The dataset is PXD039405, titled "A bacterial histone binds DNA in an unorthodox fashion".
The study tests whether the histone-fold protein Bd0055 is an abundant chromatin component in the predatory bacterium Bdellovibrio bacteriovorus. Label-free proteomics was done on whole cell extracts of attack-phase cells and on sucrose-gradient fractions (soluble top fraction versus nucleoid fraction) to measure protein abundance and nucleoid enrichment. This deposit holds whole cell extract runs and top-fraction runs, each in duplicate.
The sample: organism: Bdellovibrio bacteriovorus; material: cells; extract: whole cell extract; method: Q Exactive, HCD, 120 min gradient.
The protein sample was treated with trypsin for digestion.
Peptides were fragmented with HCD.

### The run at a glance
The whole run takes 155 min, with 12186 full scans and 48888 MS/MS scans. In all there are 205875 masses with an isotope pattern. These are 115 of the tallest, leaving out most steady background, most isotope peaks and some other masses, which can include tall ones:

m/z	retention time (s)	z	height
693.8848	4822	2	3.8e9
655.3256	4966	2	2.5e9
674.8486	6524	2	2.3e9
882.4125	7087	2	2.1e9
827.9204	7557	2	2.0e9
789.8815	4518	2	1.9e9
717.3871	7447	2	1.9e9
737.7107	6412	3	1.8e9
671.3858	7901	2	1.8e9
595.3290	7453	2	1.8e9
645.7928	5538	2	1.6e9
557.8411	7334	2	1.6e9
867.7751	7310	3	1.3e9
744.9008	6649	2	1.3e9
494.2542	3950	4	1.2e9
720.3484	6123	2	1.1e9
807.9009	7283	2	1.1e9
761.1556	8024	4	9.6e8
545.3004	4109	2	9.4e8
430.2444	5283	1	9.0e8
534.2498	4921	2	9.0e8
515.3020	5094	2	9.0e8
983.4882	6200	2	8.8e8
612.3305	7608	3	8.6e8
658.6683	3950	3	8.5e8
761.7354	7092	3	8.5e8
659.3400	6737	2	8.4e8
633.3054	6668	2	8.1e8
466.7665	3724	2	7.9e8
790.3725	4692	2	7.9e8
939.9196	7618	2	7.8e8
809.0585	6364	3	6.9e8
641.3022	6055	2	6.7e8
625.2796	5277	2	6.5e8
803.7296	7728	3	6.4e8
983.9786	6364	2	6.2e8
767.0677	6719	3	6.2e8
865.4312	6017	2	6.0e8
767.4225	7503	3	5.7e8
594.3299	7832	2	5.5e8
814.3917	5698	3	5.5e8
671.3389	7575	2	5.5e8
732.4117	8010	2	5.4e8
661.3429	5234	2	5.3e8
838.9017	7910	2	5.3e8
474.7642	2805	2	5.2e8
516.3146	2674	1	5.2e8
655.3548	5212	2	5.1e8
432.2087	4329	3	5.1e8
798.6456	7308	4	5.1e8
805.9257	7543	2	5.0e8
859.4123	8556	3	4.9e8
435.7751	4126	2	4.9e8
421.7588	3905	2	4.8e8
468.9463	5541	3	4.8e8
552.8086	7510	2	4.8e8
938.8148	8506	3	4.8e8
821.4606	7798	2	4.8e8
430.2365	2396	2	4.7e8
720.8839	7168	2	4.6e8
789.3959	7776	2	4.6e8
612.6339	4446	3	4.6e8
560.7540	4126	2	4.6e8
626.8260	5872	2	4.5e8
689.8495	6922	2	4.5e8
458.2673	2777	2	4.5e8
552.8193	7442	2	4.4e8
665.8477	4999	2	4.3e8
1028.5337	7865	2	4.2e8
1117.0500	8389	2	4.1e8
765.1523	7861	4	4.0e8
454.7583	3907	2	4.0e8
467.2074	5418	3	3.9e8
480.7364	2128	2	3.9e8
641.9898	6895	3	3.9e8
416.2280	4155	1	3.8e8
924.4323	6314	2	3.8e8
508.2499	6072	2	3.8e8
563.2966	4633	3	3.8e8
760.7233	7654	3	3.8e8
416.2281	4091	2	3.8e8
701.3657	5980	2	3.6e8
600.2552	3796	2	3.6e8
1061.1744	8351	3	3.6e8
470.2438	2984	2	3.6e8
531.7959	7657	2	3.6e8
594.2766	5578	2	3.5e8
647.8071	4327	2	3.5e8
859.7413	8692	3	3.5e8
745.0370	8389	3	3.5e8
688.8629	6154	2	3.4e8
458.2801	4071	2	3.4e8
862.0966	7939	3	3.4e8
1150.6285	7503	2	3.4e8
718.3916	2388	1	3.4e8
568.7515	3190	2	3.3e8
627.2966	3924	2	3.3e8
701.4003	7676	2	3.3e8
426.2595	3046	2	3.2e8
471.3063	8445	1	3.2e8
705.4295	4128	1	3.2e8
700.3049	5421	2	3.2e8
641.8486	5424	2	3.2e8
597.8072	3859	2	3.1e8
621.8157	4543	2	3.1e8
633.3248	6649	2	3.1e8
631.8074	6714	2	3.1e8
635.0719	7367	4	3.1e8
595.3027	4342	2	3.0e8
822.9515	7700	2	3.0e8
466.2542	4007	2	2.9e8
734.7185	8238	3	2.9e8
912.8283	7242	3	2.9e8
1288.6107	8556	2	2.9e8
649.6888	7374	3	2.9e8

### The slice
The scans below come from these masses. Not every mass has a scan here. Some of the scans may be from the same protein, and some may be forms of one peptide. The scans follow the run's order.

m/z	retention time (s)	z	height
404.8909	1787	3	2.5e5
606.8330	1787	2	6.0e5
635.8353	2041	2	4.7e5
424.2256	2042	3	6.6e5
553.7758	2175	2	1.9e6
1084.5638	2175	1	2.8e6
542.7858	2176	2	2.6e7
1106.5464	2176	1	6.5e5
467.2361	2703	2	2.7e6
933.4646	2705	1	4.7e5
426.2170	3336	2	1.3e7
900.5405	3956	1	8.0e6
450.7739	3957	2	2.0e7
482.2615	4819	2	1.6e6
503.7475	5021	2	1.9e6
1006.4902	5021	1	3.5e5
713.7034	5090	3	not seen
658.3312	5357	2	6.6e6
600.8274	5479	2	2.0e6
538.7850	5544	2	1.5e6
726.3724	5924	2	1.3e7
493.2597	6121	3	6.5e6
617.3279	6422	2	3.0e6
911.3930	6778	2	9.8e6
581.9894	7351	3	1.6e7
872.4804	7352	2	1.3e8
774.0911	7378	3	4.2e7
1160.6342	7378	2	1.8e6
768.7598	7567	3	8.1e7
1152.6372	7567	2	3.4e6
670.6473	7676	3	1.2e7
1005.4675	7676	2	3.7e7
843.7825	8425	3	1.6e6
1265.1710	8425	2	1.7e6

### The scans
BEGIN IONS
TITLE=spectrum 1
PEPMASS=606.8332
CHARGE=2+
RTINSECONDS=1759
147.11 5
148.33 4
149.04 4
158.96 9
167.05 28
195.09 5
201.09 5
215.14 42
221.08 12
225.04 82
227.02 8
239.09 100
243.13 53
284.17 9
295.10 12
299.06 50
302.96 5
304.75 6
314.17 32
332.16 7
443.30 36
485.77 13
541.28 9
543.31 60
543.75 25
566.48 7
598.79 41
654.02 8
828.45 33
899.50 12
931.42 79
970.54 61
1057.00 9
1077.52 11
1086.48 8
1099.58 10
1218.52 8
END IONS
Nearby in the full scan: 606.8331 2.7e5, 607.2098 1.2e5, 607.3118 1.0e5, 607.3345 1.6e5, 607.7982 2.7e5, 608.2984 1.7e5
Rank 1: IEAAEQQPAKK
Reliability: near certain
Next best: none
Protein: ATP synthase epsilon chain (atpC, Q6MGM8)
Marked peaks: 147.11: y1, 443.30: y4, 828.45: y7, 899.50: y8, 970.54: y9, 485.77: y9²⁺, 1099.58: y10, 243.13: b2, 314.17: b3, 541.28: y10-H2O²⁺, 215.14: a2

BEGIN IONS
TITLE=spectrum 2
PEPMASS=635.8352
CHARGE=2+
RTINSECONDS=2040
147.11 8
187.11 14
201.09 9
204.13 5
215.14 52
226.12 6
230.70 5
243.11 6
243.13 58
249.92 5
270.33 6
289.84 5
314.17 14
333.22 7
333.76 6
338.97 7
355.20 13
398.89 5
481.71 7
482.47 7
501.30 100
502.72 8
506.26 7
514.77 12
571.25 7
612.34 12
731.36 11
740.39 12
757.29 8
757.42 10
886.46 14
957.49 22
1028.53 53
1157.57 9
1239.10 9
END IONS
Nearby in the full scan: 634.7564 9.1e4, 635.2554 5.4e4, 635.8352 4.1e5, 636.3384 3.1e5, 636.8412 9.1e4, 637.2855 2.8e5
Compared with scan 1, this peptide measures about 58.00 Da heavier. The peaks in common include scan 1's b2, b3 and y1. Moved by the same mass, divided by the ion's charge: scan 1's y4 to 501.30, y7 to 886.46, y8 to 957.49, y9 to 1028.53, y9²⁺ to 514.77.
Rank 1: IEAAEQQPAK(cm)K
Reliability: likely
Next best: none
Protein: ATP synthase epsilon chain (atpC, Q6MGM8), if the peptide is right
Marked peaks: 147.11: y1, 333.22: y2, 501.30: y4, 757.42: y6, 886.46: y7, 957.49: y8, 1028.53: y9, 514.77: y9²⁺, 1157.57: y10, 243.13: b2, 314.17: b3, 612.34: y5-NH3, 740.39: y6-NH3, 506.26: y9-NH3²⁺, 215.14: a2, 201.09: int(EA), 226.12: int(QP), 355.20: int(PAK(cm))

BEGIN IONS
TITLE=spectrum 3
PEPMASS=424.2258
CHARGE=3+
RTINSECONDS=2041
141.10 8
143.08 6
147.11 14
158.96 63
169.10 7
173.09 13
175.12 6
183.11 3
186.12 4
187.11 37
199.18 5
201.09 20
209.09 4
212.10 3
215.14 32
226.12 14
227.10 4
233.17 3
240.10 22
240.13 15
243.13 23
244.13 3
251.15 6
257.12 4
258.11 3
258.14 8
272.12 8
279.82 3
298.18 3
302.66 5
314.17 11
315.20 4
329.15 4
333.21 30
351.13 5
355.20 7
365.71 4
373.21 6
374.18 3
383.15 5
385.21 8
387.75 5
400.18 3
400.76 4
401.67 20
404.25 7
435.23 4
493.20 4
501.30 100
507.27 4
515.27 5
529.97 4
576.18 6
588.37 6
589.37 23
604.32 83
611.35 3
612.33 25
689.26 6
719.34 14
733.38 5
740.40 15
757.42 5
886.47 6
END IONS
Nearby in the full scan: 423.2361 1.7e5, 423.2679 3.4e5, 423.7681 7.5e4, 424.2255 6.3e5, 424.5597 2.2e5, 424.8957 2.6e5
Compared with scan 1, this peptide measures about 58.00 Da heavier. The peaks in common include that scan's b2, b3 and y1. Moved by the same mass: that scan's y4 to 501.30, y7 to 886.47.
Rank 1: IEAAEQQPAK(cm)K
Reliability: likely
Next best: none
Protein: ATP synthase epsilon chain (atpC, Q6MGM8), if the peptide is right
Marked peaks: 147.11: y1, 333.21: y2, 404.25: y3, 501.30: y4, 251.15: y4²⁺, 757.42: y6, 886.47: y7, 243.13: b2, 314.17: b3, 385.21: b4, 315.20: y2-H2O, 612.33: y5-NH3, 740.40: y6-NH3, 435.23: y7-NH3²⁺, 215.14: a2, 272.12: int(EAA), 329.15: int(AEQ), 355.20: int(PAK(cm)), 400.18: int(AAEQ)

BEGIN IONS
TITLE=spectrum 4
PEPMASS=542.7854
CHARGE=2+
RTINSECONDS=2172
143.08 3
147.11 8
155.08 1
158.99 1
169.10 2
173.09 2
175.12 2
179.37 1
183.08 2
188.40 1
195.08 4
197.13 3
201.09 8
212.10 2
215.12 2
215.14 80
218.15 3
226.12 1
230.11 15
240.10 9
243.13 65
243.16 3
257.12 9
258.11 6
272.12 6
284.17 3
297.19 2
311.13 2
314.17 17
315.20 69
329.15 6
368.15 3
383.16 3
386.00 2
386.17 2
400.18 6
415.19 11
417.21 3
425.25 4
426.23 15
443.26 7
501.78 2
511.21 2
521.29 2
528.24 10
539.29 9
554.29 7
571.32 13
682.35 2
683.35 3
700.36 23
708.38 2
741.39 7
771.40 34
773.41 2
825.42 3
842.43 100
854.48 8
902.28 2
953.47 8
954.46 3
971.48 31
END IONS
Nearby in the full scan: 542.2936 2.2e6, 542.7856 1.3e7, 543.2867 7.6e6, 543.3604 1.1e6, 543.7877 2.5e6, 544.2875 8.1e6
Against scan 1, this peptide measures about 128.10 Da lighter. Shared peaks include that scan's b2, b3 and y1. Moved by the same mass: that scan's y4 to 315.20 (y3 here), y7 to 700.36 (y6 here), y8 to 771.40 (y7 here), y9 to 842.43 (y8 here), y10 to 971.48 (y9 here).
Rank 1: IEAAEQQPAK
Reliability: near certain
Next best: none
Protein: ATP synthase epsilon chain (atpC, Q6MGM8)
Marked peaks: 147.11: y1, 218.15: y2, 315.20: y3, 443.26: y4, 571.32: y5, 700.36: y6, 771.40: y7, 842.43: y8, 971.48: y9, 243.13: b2, 314.17: b3, 297.19: y3-H2O, 425.25: y4-H2O, 426.23: y4-NH3, 554.29: y5-NH3, 682.35: y6-H2O, 953.47: y9-H2O, 215.14: a2, 143.08: int(AA), 169.10: int(PA), 173.09: int(EA-CO), 183.08: int(EA-H2O), 201.09: int(EA), 226.12: int(QP), 230.11: int(EQ-CO), 240.10: int(EQ-H2O), 257.12: int(QQ), 258.11: int(EQ), 272.12: int(EAA), 368.15: int(EQQ-H2O), 386.17: int(EQQ), 400.18: int(AAEQ)

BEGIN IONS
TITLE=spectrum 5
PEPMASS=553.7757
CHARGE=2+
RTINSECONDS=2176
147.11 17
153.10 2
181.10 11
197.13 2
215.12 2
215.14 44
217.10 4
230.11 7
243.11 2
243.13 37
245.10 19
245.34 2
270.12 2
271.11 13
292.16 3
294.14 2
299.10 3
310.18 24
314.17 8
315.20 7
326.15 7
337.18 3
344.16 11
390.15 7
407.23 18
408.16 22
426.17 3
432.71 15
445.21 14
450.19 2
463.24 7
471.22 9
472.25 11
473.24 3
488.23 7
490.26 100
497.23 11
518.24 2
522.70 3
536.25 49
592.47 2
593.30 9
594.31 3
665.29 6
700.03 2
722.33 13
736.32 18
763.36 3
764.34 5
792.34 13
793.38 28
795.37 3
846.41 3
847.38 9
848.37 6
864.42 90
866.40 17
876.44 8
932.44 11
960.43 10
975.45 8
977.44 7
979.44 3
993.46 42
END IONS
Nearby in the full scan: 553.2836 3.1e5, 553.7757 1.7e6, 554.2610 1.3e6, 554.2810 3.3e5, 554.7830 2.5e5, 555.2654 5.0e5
Compared with scan 4, this peptide measures about 21.98 Da heavier. Recurring here: scan 4's b2, b3, y1 and y3. Moved by the same mass: scan 4's y6 to 722.33, y7 to 793.38, y8 to 864.42, y9 to 993.46.
Rank 1: IEAAEQQPAK and a sodium ion in place of a proton (+21.982 Da), position not fixed by the fragments
Reliability: very likely
Next best: none
Protein: ATP synthase epsilon chain (atpC, Q6MGM8)
Marked peaks: 147.11: y1, 315.20: y3, 722.33: y6, 793.38: y7, 864.42: y8, 432.71: y8²⁺, 993.46: y9, 497.23: y9²⁺, 243.13: b2, 314.17: b3, 792.34: b7, 960.43: b9, 846.41: y8-H2O, 847.38: y8-NH3, 975.45: y9-H2O, 488.23: y9-H2O²⁺, 215.14: a2, 932.44: a9

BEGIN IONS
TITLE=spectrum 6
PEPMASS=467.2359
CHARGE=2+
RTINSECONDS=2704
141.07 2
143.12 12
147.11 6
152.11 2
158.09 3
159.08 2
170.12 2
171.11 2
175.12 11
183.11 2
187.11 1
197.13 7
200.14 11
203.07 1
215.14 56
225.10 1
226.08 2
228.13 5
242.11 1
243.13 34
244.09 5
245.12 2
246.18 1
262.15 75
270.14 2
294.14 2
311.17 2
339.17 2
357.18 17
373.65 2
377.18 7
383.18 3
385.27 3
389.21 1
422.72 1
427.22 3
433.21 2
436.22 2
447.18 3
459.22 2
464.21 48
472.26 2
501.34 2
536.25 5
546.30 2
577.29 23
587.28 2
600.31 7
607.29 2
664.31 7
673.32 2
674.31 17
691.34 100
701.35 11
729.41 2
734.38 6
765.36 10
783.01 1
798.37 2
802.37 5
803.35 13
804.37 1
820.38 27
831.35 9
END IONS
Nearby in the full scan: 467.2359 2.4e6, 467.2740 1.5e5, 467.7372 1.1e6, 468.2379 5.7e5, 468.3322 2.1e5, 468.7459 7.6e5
Rank 1: LENISDSR
Reliability: near certain
Next best: none
Protein: PilZ domain-containing protein (Bd1007, Q6MP57)
Marked peaks: 175.12: y1, 262.15: y2, 377.18: y3, 464.21: y4, 577.29: y5, 691.34: y6, 820.38: y7, 243.13: b2, 357.18: b3, 158.09: y1-NH3, 245.12: y2-NH3, 447.18: y4-NH3, 673.32: y6-H2O, 674.31: y6-NH3, 802.37: y7-H2O, 803.35: y7-NH3, 339.17: b3-H2O, 215.14: a2, 200.14: int(NI-CO), 203.07: int(SD), 226.08: int(EN-H2O), 228.13: int(NI), 244.09: int(EN)

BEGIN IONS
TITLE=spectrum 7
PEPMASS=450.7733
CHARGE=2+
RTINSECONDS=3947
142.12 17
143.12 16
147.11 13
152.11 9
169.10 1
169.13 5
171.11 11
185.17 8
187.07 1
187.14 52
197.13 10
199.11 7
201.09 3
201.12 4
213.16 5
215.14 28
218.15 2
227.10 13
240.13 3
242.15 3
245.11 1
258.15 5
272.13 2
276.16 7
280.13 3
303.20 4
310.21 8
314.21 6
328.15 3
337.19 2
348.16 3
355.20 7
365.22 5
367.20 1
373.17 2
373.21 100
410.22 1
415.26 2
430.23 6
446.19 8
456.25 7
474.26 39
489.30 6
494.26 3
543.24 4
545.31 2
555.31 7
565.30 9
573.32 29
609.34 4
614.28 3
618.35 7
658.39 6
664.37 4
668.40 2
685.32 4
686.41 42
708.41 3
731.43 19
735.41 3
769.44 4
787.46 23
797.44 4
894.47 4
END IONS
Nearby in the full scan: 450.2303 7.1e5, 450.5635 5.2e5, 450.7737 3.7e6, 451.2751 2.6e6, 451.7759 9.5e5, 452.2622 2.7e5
Rank 1: LTIVTPEK
Reliability: near certain
Next best: none
Protein: ATP synthase epsilon chain (atpC, Q6MGM8)
Marked peaks: 147.11: y1, 276.16: y2, 373.21: y3, 474.26: y4, 573.32: y5, 686.41: y6, 787.46: y7, 215.14: b2, 258.15: y2-H2O, 355.20: y3-H2O, 456.25: y4-H2O, 555.31: y5-H2O, 668.40: y6-H2O, 769.44: y7-H2O, 197.13: b2-H2O, 310.21: b3-H2O, 187.14: a2, 171.11: int(TP-CO), 185.17: int(IV-CO), 199.11: int(TP), 201.12: int(VT), 213.16: int(IV), 227.10: int(PE), 314.21: int(TIV), 328.15: int(TPE), 415.26: int(TIVT)
Apparently also in the isolation window: SKDDPAAVAEFAK (3+, m/z 450.23): 218.15: y2, 365.22: y3, 446.19: b4, 494.26: y4, 543.24: b5, 565.30: y5, 614.28: b6, 664.37: y6, 685.32: b7, 735.41: y7

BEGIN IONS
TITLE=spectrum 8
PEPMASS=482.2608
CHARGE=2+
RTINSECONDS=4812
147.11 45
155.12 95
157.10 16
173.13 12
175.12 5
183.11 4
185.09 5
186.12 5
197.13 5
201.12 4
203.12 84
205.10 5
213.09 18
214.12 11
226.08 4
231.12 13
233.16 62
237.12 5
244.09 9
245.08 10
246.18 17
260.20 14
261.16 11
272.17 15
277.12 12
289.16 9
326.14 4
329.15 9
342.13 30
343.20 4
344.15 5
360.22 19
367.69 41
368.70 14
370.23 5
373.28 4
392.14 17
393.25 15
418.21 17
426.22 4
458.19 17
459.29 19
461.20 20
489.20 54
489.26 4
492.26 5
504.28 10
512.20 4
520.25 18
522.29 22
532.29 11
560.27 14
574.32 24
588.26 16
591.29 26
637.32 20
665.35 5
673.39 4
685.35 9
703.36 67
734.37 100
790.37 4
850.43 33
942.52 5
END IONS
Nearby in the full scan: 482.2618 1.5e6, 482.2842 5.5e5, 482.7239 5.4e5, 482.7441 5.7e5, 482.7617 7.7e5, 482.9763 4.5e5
Rank 1: LFEDVNVK
Reliability: near certain
Next best: none
Protein: Probable ATP-binding protein YbiT (Bd3637, Q6MHB3)
Marked peaks: 147.11: y1, 246.18: y2, 360.22: y3, 459.29: y4, 574.32: y5, 703.36: y6, 850.43: y7, 261.16: b2, 343.20: y3-NH3, 685.35: y6-H2O, 233.16: a2, 326.14: int(EDV-H2O), 329.15: int(DVN), 344.15: int(EDV), 392.14: int(FED), 458.19: int(EDVN)
Apparently also in the isolation window: VMPDEFVK (2+, m/z 482.74): 231.12: b2, 393.25: y3, 522.29: y4, 637.32: y5, 734.37: y6

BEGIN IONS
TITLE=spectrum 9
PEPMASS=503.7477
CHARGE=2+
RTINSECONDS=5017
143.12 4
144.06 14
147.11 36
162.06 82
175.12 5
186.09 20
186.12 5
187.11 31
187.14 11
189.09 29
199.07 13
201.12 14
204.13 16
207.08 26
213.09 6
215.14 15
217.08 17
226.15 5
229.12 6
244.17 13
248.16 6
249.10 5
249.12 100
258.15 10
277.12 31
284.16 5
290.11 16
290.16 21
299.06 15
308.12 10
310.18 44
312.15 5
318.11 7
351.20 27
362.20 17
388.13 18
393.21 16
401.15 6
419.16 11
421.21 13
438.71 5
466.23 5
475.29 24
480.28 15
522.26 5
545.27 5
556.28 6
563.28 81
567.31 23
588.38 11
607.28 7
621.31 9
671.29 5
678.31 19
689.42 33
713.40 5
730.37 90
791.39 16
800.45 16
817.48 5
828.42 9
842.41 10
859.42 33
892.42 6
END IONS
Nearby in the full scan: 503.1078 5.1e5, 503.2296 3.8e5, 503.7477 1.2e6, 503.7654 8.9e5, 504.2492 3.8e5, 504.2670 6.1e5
Rank 1: FEYSGLYK
Reliability: near certain
Next best: none
Protein: PilZ domain-containing protein (Bd1007, Q6MP57)
Marked peaks: 147.11: y1, 310.18: y2, 480.28: y4, 567.31: y5, 284.16: y5²⁺, 730.37: y6, 859.42: y7, 277.12: b2, 421.21: y7-H2O²⁺, 249.12: a2, 258.15: int(SGL), 290.11: int(YSG-H2O), 308.12: int(YSG)

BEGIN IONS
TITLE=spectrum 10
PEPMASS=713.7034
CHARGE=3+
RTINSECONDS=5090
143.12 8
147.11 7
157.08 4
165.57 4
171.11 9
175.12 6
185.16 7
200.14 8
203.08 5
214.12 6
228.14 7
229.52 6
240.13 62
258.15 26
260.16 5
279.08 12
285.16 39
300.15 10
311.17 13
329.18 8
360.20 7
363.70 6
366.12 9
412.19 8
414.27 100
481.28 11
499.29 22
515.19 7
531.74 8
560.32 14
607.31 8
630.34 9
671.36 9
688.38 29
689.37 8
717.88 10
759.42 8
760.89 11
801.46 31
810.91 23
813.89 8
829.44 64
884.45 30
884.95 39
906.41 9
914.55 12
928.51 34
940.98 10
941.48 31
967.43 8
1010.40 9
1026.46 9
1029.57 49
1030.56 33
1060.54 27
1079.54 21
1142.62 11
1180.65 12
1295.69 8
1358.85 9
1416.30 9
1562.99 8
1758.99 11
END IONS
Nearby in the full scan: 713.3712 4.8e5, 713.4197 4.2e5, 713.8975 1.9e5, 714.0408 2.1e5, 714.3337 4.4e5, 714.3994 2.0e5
Rank 1: GTVIFTSHDHELIQTVANR isolated at M+1
Reliability: near certain
Next best: none
Protein: Probable ATP-binding protein YbiT (Bd3637, Q6MHB3)
Marked peaks: 175.12: y1, 360.20: y3, 560.32: y5, 688.38: y6, 801.46: y7, 914.55: y8, 1180.65: y10, 1295.69: y11, 810.91: y14²⁺, 884.45: y15²⁺, 940.98: y16²⁺, 258.15: b3, 671.36: y6-NH3, 240.13: b3-H2O, 285.16: int(VAN), 311.17: int(QTV-H2O), 329.18: int(QTV), 884.95: y15²⁺ isotope, 941.48: y16²⁺ isotope

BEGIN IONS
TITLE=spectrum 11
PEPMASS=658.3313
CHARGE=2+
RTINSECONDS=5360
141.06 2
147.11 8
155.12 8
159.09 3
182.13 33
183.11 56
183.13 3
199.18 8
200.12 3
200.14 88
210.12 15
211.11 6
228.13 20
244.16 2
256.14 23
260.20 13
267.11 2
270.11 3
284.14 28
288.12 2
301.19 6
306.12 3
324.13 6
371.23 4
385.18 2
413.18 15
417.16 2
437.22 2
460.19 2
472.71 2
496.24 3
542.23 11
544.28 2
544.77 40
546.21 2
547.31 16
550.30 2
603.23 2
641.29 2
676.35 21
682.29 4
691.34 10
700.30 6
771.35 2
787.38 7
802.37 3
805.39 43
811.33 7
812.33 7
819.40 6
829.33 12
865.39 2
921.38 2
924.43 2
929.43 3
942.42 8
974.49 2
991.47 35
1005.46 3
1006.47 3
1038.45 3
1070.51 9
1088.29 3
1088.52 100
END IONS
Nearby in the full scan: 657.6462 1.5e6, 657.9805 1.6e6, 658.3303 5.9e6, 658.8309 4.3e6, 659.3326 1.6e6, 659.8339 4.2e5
Rank 1: QVPWEEGTEIK
Reliability: near certain
Next best: none
Protein: PilZ domain-containing protein (Bd1007, Q6MP57)
Marked peaks: 147.11: y1, 260.20: y2, 547.31: y5, 676.35: y6, 805.39: y7, 991.47: y8, 496.24: y8²⁺, 1088.52: y9, 544.77: y9²⁺, 228.13: b2, 371.23: y3-H2O, 787.38: y7-H2O, 1070.51: y9-H2O, 210.12: b2-H2O, 211.11: b2-NH3, 1038.45: b9-H2O, 200.14: a2, 256.14: int(PW-CO), 270.11: int(EGT-H2O), 284.14: int(PW), 288.12: int(EGT), 413.18: int(PWE), 417.16: int(EEGT), 542.23: int(PWEE), 700.30: int(PWEEGT), 159.09: W immonium
Apparently also in the isolation window: ILGEHPGDGEFQFNEGPK (3+, m/z 657.65): 244.16: y2, 301.19: y3, 550.30: b5, 691.34: y6, 819.40: b8, 1005.46: b10

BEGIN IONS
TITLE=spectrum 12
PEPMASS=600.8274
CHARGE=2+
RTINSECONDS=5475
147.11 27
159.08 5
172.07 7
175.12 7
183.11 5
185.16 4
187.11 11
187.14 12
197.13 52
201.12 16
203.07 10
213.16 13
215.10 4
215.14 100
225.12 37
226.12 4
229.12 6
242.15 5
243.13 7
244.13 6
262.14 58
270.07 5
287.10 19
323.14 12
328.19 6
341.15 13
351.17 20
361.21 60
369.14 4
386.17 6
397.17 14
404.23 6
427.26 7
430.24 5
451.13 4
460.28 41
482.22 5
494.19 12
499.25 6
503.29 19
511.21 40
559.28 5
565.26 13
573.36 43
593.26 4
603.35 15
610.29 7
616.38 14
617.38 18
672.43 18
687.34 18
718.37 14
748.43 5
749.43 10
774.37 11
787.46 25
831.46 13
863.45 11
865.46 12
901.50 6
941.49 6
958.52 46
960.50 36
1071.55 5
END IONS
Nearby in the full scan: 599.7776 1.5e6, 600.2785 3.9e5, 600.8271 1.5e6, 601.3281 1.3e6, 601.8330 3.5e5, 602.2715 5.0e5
Rank 1: ELGNDVLVVDK
Reliability: near certain
Next best: none
Protein: Probable ATP-binding protein YbiT (Bd3637, Q6MHB3)
Marked peaks: 147.11: y1, 262.14: y2, 361.21: y3, 460.28: y4, 573.36: y5, 672.43: y6, 787.46: y7, 901.50: y8, 958.52: y9, 243.13: b2, 244.13: y2-H2O, 941.49: y9-NH3, 225.12: b2-H2O, 397.17: b4-NH3, 511.21: b5-H2O, 610.29: b6-H2O, 215.14: a2, 172.07: int(GN), 185.16: int(VL-CO), 187.11: int(DV-CO), 213.16: int(VL), 215.10: int(DV), 287.10: int(GND), 328.19: int(DVL), 386.17: int(GNDV), 427.26: int(DVLV)

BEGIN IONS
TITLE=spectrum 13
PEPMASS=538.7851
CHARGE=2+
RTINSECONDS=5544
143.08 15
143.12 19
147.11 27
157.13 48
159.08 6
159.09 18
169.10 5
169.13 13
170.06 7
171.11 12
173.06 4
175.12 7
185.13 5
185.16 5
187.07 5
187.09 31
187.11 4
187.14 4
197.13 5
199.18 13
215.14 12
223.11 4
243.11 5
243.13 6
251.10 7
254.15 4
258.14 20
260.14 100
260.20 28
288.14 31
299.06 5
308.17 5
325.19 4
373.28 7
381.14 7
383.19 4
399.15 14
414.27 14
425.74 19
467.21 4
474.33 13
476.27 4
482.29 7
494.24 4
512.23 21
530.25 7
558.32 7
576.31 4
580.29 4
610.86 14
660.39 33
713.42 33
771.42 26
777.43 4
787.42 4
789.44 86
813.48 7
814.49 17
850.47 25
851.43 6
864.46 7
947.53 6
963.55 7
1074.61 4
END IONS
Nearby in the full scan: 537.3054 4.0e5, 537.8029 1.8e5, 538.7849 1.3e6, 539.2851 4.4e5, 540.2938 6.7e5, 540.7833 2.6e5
Rank 1: TWEGETLLK
Reliability: near certain
Next best: none
Protein: Probable ATP-binding protein YbiT (Bd3637, Q6MHB3)
Marked peaks: 147.11: y1, 260.20: y2, 373.28: y3, 474.33: y4, 660.39: y6, 789.44: y7, 288.14: b2, 771.42: y7-H2O, 260.14: a2, 159.08: int(EG-CO), 187.07: int(EG), 187.14: int(TL-CO), 197.13: int(TL-H2O), 215.14: int(TL), 159.09: W immonium

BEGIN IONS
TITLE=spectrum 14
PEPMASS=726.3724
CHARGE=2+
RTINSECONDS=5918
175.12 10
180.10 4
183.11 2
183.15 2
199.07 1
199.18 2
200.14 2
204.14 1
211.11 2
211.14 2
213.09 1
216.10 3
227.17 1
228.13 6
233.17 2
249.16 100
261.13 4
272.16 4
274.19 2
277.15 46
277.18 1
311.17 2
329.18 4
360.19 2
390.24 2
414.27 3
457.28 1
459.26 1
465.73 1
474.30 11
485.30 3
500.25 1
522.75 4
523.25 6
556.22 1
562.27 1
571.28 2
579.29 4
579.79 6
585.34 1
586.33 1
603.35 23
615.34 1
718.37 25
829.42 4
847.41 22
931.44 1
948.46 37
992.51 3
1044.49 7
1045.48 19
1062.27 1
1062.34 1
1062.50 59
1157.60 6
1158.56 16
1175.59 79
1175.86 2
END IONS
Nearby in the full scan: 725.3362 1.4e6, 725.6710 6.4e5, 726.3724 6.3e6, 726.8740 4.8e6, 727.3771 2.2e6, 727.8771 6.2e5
Rank 1: YILNTEDESLVR
Reliability: near certain
Next best: none
Protein: PilZ domain-containing protein (Bd1007, Q6MP57)
Marked peaks: 175.12: y1, 274.19: y2, 474.30: y4, 603.35: y5, 718.37: y6, 847.41: y7, 948.46: y8, 1062.50: y9, 1175.59: y10, 277.15: b2, 390.24: b3, 457.28: y4-NH3, 585.34: y5-H2O, 931.44: y8-NH3, 465.73: y8-H2O²⁺, 1044.49: y9-H2O, 1045.48: y9-NH3, 522.75: y9-H2O²⁺, 1158.56: y10-NH3, 579.29: y10-H2O²⁺, 249.16: a2, 199.18: int(IL-CO), 200.14: int(LN-CO), 216.10: int(NT), 227.17: int(IL), 228.13: int(LN), 311.17: int(LNT-H2O), 329.18: int(LNT)

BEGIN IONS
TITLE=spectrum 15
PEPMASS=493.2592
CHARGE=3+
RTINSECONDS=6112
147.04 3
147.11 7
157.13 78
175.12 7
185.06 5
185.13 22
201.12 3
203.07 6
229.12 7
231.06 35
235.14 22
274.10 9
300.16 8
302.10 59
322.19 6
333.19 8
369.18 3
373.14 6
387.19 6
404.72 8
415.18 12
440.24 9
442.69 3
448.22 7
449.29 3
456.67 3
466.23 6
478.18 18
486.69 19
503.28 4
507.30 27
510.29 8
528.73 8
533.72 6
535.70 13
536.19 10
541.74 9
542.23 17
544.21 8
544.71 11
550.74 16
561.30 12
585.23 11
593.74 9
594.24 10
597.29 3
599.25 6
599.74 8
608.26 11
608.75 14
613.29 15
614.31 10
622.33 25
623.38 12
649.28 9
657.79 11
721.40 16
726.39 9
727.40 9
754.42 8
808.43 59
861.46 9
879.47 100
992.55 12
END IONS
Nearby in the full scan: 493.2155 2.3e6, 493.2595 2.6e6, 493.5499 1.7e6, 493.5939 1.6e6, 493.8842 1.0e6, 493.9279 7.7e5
Rank 1: unassigned

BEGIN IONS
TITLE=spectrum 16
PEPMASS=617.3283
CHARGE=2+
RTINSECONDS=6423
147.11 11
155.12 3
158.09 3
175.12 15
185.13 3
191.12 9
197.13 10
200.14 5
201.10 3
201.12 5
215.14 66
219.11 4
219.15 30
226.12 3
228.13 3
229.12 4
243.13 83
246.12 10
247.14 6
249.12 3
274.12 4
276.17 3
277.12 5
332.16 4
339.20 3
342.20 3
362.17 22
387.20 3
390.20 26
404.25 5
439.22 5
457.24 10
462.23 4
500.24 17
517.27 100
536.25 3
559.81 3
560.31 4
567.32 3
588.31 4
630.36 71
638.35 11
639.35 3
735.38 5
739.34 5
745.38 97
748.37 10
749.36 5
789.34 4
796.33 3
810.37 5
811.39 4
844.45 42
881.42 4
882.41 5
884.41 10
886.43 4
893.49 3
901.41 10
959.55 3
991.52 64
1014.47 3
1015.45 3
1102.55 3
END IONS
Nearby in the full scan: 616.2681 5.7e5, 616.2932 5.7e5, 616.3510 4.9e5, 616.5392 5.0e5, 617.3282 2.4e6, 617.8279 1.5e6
Rank 1: LEFVDLPASSR
Reliability: near certain
Next best: none
Protein: Probable ATP-binding protein YbiT (Bd3637, Q6MHB3)
Marked peaks: 175.12: y1, 517.27: y5, 630.36: y6, 745.38: y7, 844.45: y8, 991.52: y9, 243.13: b2, 390.20: b3, 158.09: y1-NH3, 332.16: y3-NH3, 500.24: y5-NH3, 1102.55: y10-H2O, 215.14: a2, 201.12: int(DL-CO), 219.15: int(FV-CO), 229.12: int(DL), 247.14: int(FV), 249.12: int(EF-CO), 277.12: int(EF), 362.17: int(FVD)

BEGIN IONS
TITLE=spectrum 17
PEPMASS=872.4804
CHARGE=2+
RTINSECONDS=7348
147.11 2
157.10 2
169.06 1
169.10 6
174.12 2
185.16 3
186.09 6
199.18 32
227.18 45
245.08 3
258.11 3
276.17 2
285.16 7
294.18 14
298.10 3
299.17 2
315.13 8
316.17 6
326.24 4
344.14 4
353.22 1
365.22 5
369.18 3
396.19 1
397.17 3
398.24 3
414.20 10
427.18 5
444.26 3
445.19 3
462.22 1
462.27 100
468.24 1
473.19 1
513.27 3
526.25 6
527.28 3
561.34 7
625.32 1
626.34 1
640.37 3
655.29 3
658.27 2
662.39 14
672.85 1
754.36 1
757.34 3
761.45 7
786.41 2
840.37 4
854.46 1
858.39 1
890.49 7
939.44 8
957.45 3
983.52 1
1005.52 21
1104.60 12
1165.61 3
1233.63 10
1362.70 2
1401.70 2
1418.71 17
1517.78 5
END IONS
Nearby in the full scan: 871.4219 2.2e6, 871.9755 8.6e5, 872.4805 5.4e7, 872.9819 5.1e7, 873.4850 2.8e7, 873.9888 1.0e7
Rank 1: ILVGQEVDEVTVPAFK
Reliability: near certain
Next best: none
Protein: ATP synthase epsilon chain (atpC, Q6MGM8)
Marked peaks: 147.11: y1, 294.18: y2, 365.22: y3, 462.27: y4, 561.34: y5, 662.39: y6, 761.45: y7, 890.49: y8, 1005.52: y9, 1104.60: y10, 1233.63: y11, 1418.71: y13, 1517.78: y14, 227.18: b2, 326.24: b3, 640.37: b6, 854.46: b8, 276.17: y2-H2O, 444.26: y4-H2O, 1401.70: y13-NH3, 1165.61: b11-H2O, 1362.70: b13-NH3, 199.18: a2, 157.10: int(VG), 169.10: int(PA), 186.09: int(GQ), 245.08: int(DE), 258.11: int(QE), 285.16: int(VGQ), 315.13: int(GQE), 316.17: int(PAF), 344.14: int(EVD), 398.24: int(LVGQ), 414.20: int(VGQE), 445.19: int(DEVT), 473.19: int(EVDE)

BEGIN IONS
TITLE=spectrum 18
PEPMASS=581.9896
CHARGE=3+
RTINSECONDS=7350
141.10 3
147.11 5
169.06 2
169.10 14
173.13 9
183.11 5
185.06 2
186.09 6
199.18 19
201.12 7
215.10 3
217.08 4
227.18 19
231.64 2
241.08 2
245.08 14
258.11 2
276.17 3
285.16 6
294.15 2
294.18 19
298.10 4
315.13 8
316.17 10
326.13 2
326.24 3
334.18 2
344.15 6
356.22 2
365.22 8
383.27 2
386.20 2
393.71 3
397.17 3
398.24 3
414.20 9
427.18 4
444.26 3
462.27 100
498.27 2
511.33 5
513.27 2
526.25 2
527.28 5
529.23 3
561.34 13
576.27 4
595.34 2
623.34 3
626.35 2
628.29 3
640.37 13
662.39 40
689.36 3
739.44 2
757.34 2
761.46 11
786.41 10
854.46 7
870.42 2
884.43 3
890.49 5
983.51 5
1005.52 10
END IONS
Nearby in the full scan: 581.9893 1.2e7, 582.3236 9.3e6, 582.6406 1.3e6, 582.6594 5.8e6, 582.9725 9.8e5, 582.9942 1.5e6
The same neutral mass as scan 17, in a different charge state and at about the same time. Recurring here: that scan's y2, y3, y4, y5, y6, y7, y8 and y9.
Rank 1: ILVGQEVDEVTVPAFK
Reliability: near certain
Next best: none
Protein: ATP synthase epsilon chain (atpC, Q6MGM8)
Marked peaks: 147.11: y1, 294.18: y2, 365.22: y3, 183.11: y3²⁺, 462.27: y4, 231.64: y4²⁺, 561.34: y5, 662.39: y6, 761.46: y7, 890.49: y8, 1005.52: y9, 227.18: b2, 326.24: b3, 383.27: b4, 511.33: b5, 640.37: b6, 739.44: b7, 854.46: b8, 983.51: b9, 276.17: y2-H2O, 444.26: y4-H2O, 623.34: b6-NH3, 199.18: a2, 141.10: int(PA-CO), 169.10: int(PA), 173.13: int(VT-CO), 186.09: int(GQ), 201.12: int(VT), 215.10: int(VD), 217.08: int(DE-CO), 245.08: int(DE), 258.11: int(QE), 285.16: int(VGQ), 315.13: int(GQE), 316.17: int(PAF), 326.13: int(EVD-H2O), 344.15: int(EVD), 398.24: int(LVGQ), 414.20: int(VGQE)

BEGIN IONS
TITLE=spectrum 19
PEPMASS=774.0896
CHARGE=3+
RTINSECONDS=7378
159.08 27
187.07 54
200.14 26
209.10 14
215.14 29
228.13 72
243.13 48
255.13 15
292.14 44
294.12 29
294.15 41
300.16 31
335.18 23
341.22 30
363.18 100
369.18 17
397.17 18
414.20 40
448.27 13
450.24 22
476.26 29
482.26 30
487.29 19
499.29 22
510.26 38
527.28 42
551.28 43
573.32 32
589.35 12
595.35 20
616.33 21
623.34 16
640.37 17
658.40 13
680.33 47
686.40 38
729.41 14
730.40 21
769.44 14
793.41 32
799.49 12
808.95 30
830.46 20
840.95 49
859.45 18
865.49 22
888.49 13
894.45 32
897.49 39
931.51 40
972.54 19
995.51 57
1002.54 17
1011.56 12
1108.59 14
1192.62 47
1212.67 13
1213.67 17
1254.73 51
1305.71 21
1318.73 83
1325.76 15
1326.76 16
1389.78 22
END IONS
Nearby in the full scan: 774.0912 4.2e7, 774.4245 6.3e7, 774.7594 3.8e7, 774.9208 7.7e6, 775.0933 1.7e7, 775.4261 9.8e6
Rank 1: GELNILPGHAPLITTLETGVM(ox)K
Reliability: near certain
Next best: none
Protein: ATP synthase epsilon chain (atpC, Q6MGM8)
Marked peaks: 294.15: y2, 450.24: y4, 551.28: y5, 680.33: y6, 793.41: y7, 894.45: y8, 995.51: y9, 1108.59: y10, 1318.73: y12, 1389.78: y13, 840.95: y16²⁺, 897.49: y17²⁺, 187.07: b2, 300.16: b3, 414.20: b4, 527.28: b5, 640.37: b6, 931.51: b9, 1002.54: b10, 1212.67: b12, 1325.76: b13, 487.29: y5-CH4SO, 616.33: y6-CH4SO, 729.41: y7-CH4SO, 830.46: y8-CH4SO, 1254.73: y12-CH4SO, 808.95: y16-CH4SO²⁺, 865.49: y17-CH4SO²⁺, 888.49: y17-H2O²⁺, 397.17: b4-NH3, 510.26: b5-NH3, 623.34: b6-NH3, 159.08: a2, 499.29: a5, 200.14: int(LN-CO), 209.10: int(HA), 215.14: int(IT), 228.13: int(LN), 243.13: int(EL), 292.14: int(PGH), 341.22: int(LNI), 363.18: int(PGHA), 573.32: int(PGHAPL), 1213.67: b12 isotope, 1326.76: b13 isotope

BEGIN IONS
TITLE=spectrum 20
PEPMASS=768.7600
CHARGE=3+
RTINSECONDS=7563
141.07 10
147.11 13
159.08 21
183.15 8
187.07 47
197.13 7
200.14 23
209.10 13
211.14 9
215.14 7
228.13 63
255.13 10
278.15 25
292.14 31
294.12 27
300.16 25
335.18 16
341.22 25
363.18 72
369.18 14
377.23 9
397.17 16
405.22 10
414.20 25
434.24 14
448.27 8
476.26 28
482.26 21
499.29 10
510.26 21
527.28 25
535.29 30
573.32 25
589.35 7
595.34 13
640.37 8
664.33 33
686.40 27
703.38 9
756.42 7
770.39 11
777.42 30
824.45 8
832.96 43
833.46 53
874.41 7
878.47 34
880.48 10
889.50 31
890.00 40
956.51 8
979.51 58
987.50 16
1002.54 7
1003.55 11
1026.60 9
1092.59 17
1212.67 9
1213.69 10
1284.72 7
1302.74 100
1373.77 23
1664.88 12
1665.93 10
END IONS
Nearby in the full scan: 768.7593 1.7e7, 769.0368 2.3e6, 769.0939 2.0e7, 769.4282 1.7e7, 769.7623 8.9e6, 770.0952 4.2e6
Against scan 19, this peptide measures about 15.99 Da lighter. Shared peaks include that scan's b2, b3, b4, b5, b6, b10 and b12. Moved by the same mass: that scan's y2 to 278.15, y4 to 434.24, y5 to 535.29, y6 to 664.33, y7 to 777.42.
Rank 1: GELNILPGHAPLITTLETGVMK
Reliability: near certain
Next best: none
Protein: ATP synthase epsilon chain (atpC, Q6MGM8)
Marked peaks: 147.11: y1, 278.15: y2, 377.23: y3, 434.24: y4, 535.29: y5, 664.33: y6, 777.42: y7, 878.47: y8, 979.51: y9, 1092.59: y10, 1302.74: y12, 1373.77: y13, 832.96: y16²⁺, 889.50: y17²⁺, 187.07: b2, 300.16: b3, 414.20: b4, 527.28: b5, 640.37: b6, 1002.54: b10, 1212.67: b12, 1284.72: y12-H2O, 824.45: y16-NH3²⁺, 397.17: b4-NH3, 510.26: b5-NH3, 159.08: a2, 499.29: a5, 183.15: int(LP-CO), 197.13: int(IT-H2O), 200.14: int(LN-CO), 209.10: int(HA), 211.14: int(LP), 215.14: int(IT), 228.13: int(LN), 292.14: int(PGH), 341.22: int(LNI), 363.18: int(PGHA), 405.22: int(LPGH), 573.32: int(PGHAPL), 833.46: y16²⁺ isotope, 890.00: y17²⁺ isotope

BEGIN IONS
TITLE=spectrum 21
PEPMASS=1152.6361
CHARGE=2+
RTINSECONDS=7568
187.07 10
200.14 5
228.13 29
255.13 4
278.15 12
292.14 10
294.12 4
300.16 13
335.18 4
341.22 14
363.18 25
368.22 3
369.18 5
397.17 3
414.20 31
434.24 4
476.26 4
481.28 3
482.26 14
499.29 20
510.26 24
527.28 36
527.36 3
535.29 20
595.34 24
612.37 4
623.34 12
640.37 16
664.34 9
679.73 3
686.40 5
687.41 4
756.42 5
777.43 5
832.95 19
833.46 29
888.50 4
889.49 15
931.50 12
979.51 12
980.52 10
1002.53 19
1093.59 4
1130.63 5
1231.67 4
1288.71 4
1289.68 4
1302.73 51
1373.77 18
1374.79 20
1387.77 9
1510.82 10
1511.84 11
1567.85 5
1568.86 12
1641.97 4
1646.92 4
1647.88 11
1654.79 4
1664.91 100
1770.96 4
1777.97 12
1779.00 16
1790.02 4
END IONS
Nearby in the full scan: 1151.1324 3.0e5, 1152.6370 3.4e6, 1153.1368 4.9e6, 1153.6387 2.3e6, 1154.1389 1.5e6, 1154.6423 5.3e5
The same neutral mass as scan 20, at another charge and at about the same time. The peaks in common include scan 20's y5, y6, y7, y9, y12, y13, y16²⁺ and y17²⁺.
Rank 1: GELNILPGHAPLITTLETGVMK
Reliability: near certain
Next best: none
Protein: ATP synthase epsilon chain (atpC, Q6MGM8)
Marked peaks: 278.15: y2, 434.24: y4, 535.29: y5, 664.34: y6, 777.43: y7, 979.51: y9, 1302.73: y12, 1373.77: y13, 1510.82: y14, 1567.85: y15, 1664.91: y16, 832.95: y16²⁺, 1777.97: y17, 889.49: y17²⁺, 187.07: b2, 300.16: b3, 414.20: b4, 527.28: b5, 640.37: b6, 931.50: b9, 1002.53: b10, 1646.92: y16-H2O, 1647.88: y16-NH3, 397.17: b4-NH3, 510.26: b5-NH3, 623.34: b6-NH3, 499.29: a5, 612.37: a6, 200.14: int(LN-CO), 228.13: int(LN), 292.14: int(PGH), 341.22: int(LNI), 363.18: int(PGHA), 833.46: y16²⁺ isotope, 1511.84: y14 isotope

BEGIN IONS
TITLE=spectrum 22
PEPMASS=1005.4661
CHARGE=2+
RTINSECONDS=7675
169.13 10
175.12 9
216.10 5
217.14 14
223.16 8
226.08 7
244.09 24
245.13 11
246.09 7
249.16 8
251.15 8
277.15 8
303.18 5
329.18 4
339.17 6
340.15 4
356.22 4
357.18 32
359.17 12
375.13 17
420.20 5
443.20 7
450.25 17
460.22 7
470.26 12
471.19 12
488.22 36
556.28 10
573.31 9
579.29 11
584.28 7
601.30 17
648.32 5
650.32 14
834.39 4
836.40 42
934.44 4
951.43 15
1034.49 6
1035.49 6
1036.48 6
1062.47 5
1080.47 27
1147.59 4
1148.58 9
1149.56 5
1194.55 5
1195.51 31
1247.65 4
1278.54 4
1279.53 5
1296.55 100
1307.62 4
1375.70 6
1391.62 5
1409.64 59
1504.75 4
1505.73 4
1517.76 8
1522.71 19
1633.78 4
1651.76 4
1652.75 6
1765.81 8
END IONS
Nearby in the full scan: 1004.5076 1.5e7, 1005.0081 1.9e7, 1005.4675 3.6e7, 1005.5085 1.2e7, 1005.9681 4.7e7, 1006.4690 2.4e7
Rank 1: IMNELITDEDWAEFQR
Reliability: near certain
Next best: none
Protein: ATP synthase epsilon chain (atpC, Q6MGM8)
Marked peaks: 175.12: y1, 303.18: y2, 450.25: y3, 579.29: y4, 650.32: y5, 836.40: y6, 951.43: y7, 1080.47: y8, 1195.51: y9, 1296.55: y10, 1409.64: y11, 1522.71: y12, 1651.76: y13, 1765.81: y14, 245.13: b2, 359.17: b3, 488.22: b4, 601.30: b5, 1062.47: y8-H2O, 1278.54: y10-H2O, 1279.53: y10-NH3, 1391.62: y11-H2O, 471.19: b4-NH3, 584.28: b5-NH3, 217.14: a2, 460.22: a4, 573.31: a5, 216.10: int(NE-CO), 226.08: int(NE-H2O), 244.09: int(NE), 246.09: int(MN), 339.17: int(NEL-H2O), 356.22: int(ELI), 357.18: int(NEL), 375.13: int(MNE), 470.26: int(NELI), 1652.75: y13 isotope

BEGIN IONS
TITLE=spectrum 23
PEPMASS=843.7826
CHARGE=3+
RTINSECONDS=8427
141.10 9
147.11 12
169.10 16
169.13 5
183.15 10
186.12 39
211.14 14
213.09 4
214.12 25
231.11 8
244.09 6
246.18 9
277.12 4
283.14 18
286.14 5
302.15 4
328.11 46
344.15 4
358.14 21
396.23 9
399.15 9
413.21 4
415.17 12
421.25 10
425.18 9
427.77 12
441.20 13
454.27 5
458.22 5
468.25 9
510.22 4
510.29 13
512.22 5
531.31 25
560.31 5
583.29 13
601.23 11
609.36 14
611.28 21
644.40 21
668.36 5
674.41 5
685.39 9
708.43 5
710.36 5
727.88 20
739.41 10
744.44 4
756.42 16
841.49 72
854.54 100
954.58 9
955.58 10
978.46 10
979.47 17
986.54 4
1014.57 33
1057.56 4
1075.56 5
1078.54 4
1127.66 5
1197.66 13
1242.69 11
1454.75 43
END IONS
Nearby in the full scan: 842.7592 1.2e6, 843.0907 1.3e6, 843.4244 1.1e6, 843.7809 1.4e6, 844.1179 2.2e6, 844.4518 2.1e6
Rank 1: NVSLTGLAFTAPDDLC(cam)PLLGEVVK
Reliability: near certain
Next best: none
Protein: PilZ domain-containing protein (Bd1007, Q6MP57)
Marked peaks: 147.11: y1, 246.18: y2, 531.31: y5, 644.40: y6, 854.54: y8, 427.77: y8²⁺, 1014.57: y9, 1127.66: y10, 1242.69: y11, 1454.75: y13, 727.88: y13²⁺, 214.12: b2, 685.39: b7, 756.42: b8, 1075.56: b11, 283.14: b3-H2O, 396.23: b4-H2O, 668.36: b7-NH3, 739.41: b8-NH3, 986.54: b10-H2O, 1057.56: b11-H2O, 186.12: a2, 141.10: int(AP-CO), 169.10: int(AP), 183.15: int(PL-CO), 211.14: int(PL), 213.09: int(PD), 286.14: int(GEV), 328.11: int(PDD), 344.15: int(DDL), 399.15: int(APDD), 441.20: int(PDDL), 510.29: int(PLLGE), 601.23: int(PDDLC(cam)), 609.36: int(PLLGEV)

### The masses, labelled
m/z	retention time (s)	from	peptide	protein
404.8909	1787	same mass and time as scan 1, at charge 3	IEAAEQQPAKK	atpC
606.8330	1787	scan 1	IEAAEQQPAKK	atpC
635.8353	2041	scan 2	IEAAEQQPAK(cm)K (uncertain)	atpC, if the peptide is right
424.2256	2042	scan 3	IEAAEQQPAK(cm)K (uncertain)	atpC, if the peptide is right
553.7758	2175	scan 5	IEAAEQQPAK, carrying a sodium ion in place of a proton (+21.982 Da) at an undetermined site	atpC
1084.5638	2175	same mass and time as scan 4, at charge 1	IEAAEQQPAK	atpC
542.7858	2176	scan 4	IEAAEQQPAK	atpC
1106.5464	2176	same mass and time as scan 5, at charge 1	IEAAEQQPAK plus a sodium ion in place of a proton (+21.982 Da), site not determined	atpC
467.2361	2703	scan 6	LENISDSR	PilZ domain-containing protein (Q6MP57)
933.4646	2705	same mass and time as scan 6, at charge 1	LENISDSR	PilZ domain-containing protein (Q6MP57)
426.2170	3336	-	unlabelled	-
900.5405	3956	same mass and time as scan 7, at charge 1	LTIVTPEK	atpC
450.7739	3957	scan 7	LTIVTPEK	atpC
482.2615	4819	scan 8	LFEDVNVK	Probable ATP-binding protein YbiT (Q6MHB3)
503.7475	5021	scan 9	FEYSGLYK	PilZ domain-containing protein (Q6MP57)
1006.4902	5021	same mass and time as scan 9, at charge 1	FEYSGLYK	PilZ domain-containing protein (Q6MP57)
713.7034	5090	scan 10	GTVIFTSHDHELIQTVANR isolated at M+1	Probable ATP-binding protein YbiT (Q6MHB3)
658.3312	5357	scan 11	QVPWEEGTEIK	PilZ domain-containing protein (Q6MP57)
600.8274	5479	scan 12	ELGNDVLVVDK	Probable ATP-binding protein YbiT (Q6MHB3)
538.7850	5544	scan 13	TWEGETLLK	Probable ATP-binding protein YbiT (Q6MHB3)
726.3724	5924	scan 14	YILNTEDESLVR	PilZ domain-containing protein (Q6MP57)
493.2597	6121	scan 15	unlabelled	-
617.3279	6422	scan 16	LEFVDLPASSR	Probable ATP-binding protein YbiT (Q6MHB3)
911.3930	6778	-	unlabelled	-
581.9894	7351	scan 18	ILVGQEVDEVTVPAFK	atpC
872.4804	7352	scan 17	ILVGQEVDEVTVPAFK	atpC
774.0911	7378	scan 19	GELNILPGHAPLITTLETGVM(ox)K	atpC
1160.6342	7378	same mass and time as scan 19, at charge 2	GELNILPGHAPLITTLETGVM(ox)K	atpC
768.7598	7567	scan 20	GELNILPGHAPLITTLETGVMK	atpC
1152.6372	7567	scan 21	GELNILPGHAPLITTLETGVMK	atpC
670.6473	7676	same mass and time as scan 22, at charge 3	IMNELITDEDWAEFQR	atpC
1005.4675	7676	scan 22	IMNELITDEDWAEFQR	atpC
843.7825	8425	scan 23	NVSLTGLAFTAPDDLC(cam)PLLGEVVK	PilZ domain-containing protein (Q6MP57)
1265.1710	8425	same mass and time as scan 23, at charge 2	NVSLTGLAFTAPDDLC(cam)PLLGEVVK	PilZ domain-containing protein (Q6MP57)

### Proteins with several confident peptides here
- Scans 1, 4, 5, 7, 17, 18, 19, 20, 21 and 22: 6 peptides of ATP synthase epsilon chain (atpC, Q6MGM8). These scans cover residues 5-12, 14-51, 106-121 and 130-140 of its 140 residues. Scans 2 and 3 may belong here too.
- Scans 6, 9, 11, 14 and 23: 5 peptides of PilZ domain-containing protein (Bd1007, Q6MP57). These scans cover residues 14-25, 31-65, 85-92 and 166-173 of its 180 residues.
- Scans 8, 10, 12, 13 and 16: 5 peptides of Probable ATP-binding protein YbiT (Bd3637, Q6MHB3). These scans cover residues 38-45, 314-324, 336-346, 350-358 and 508-526 of its 554 residues.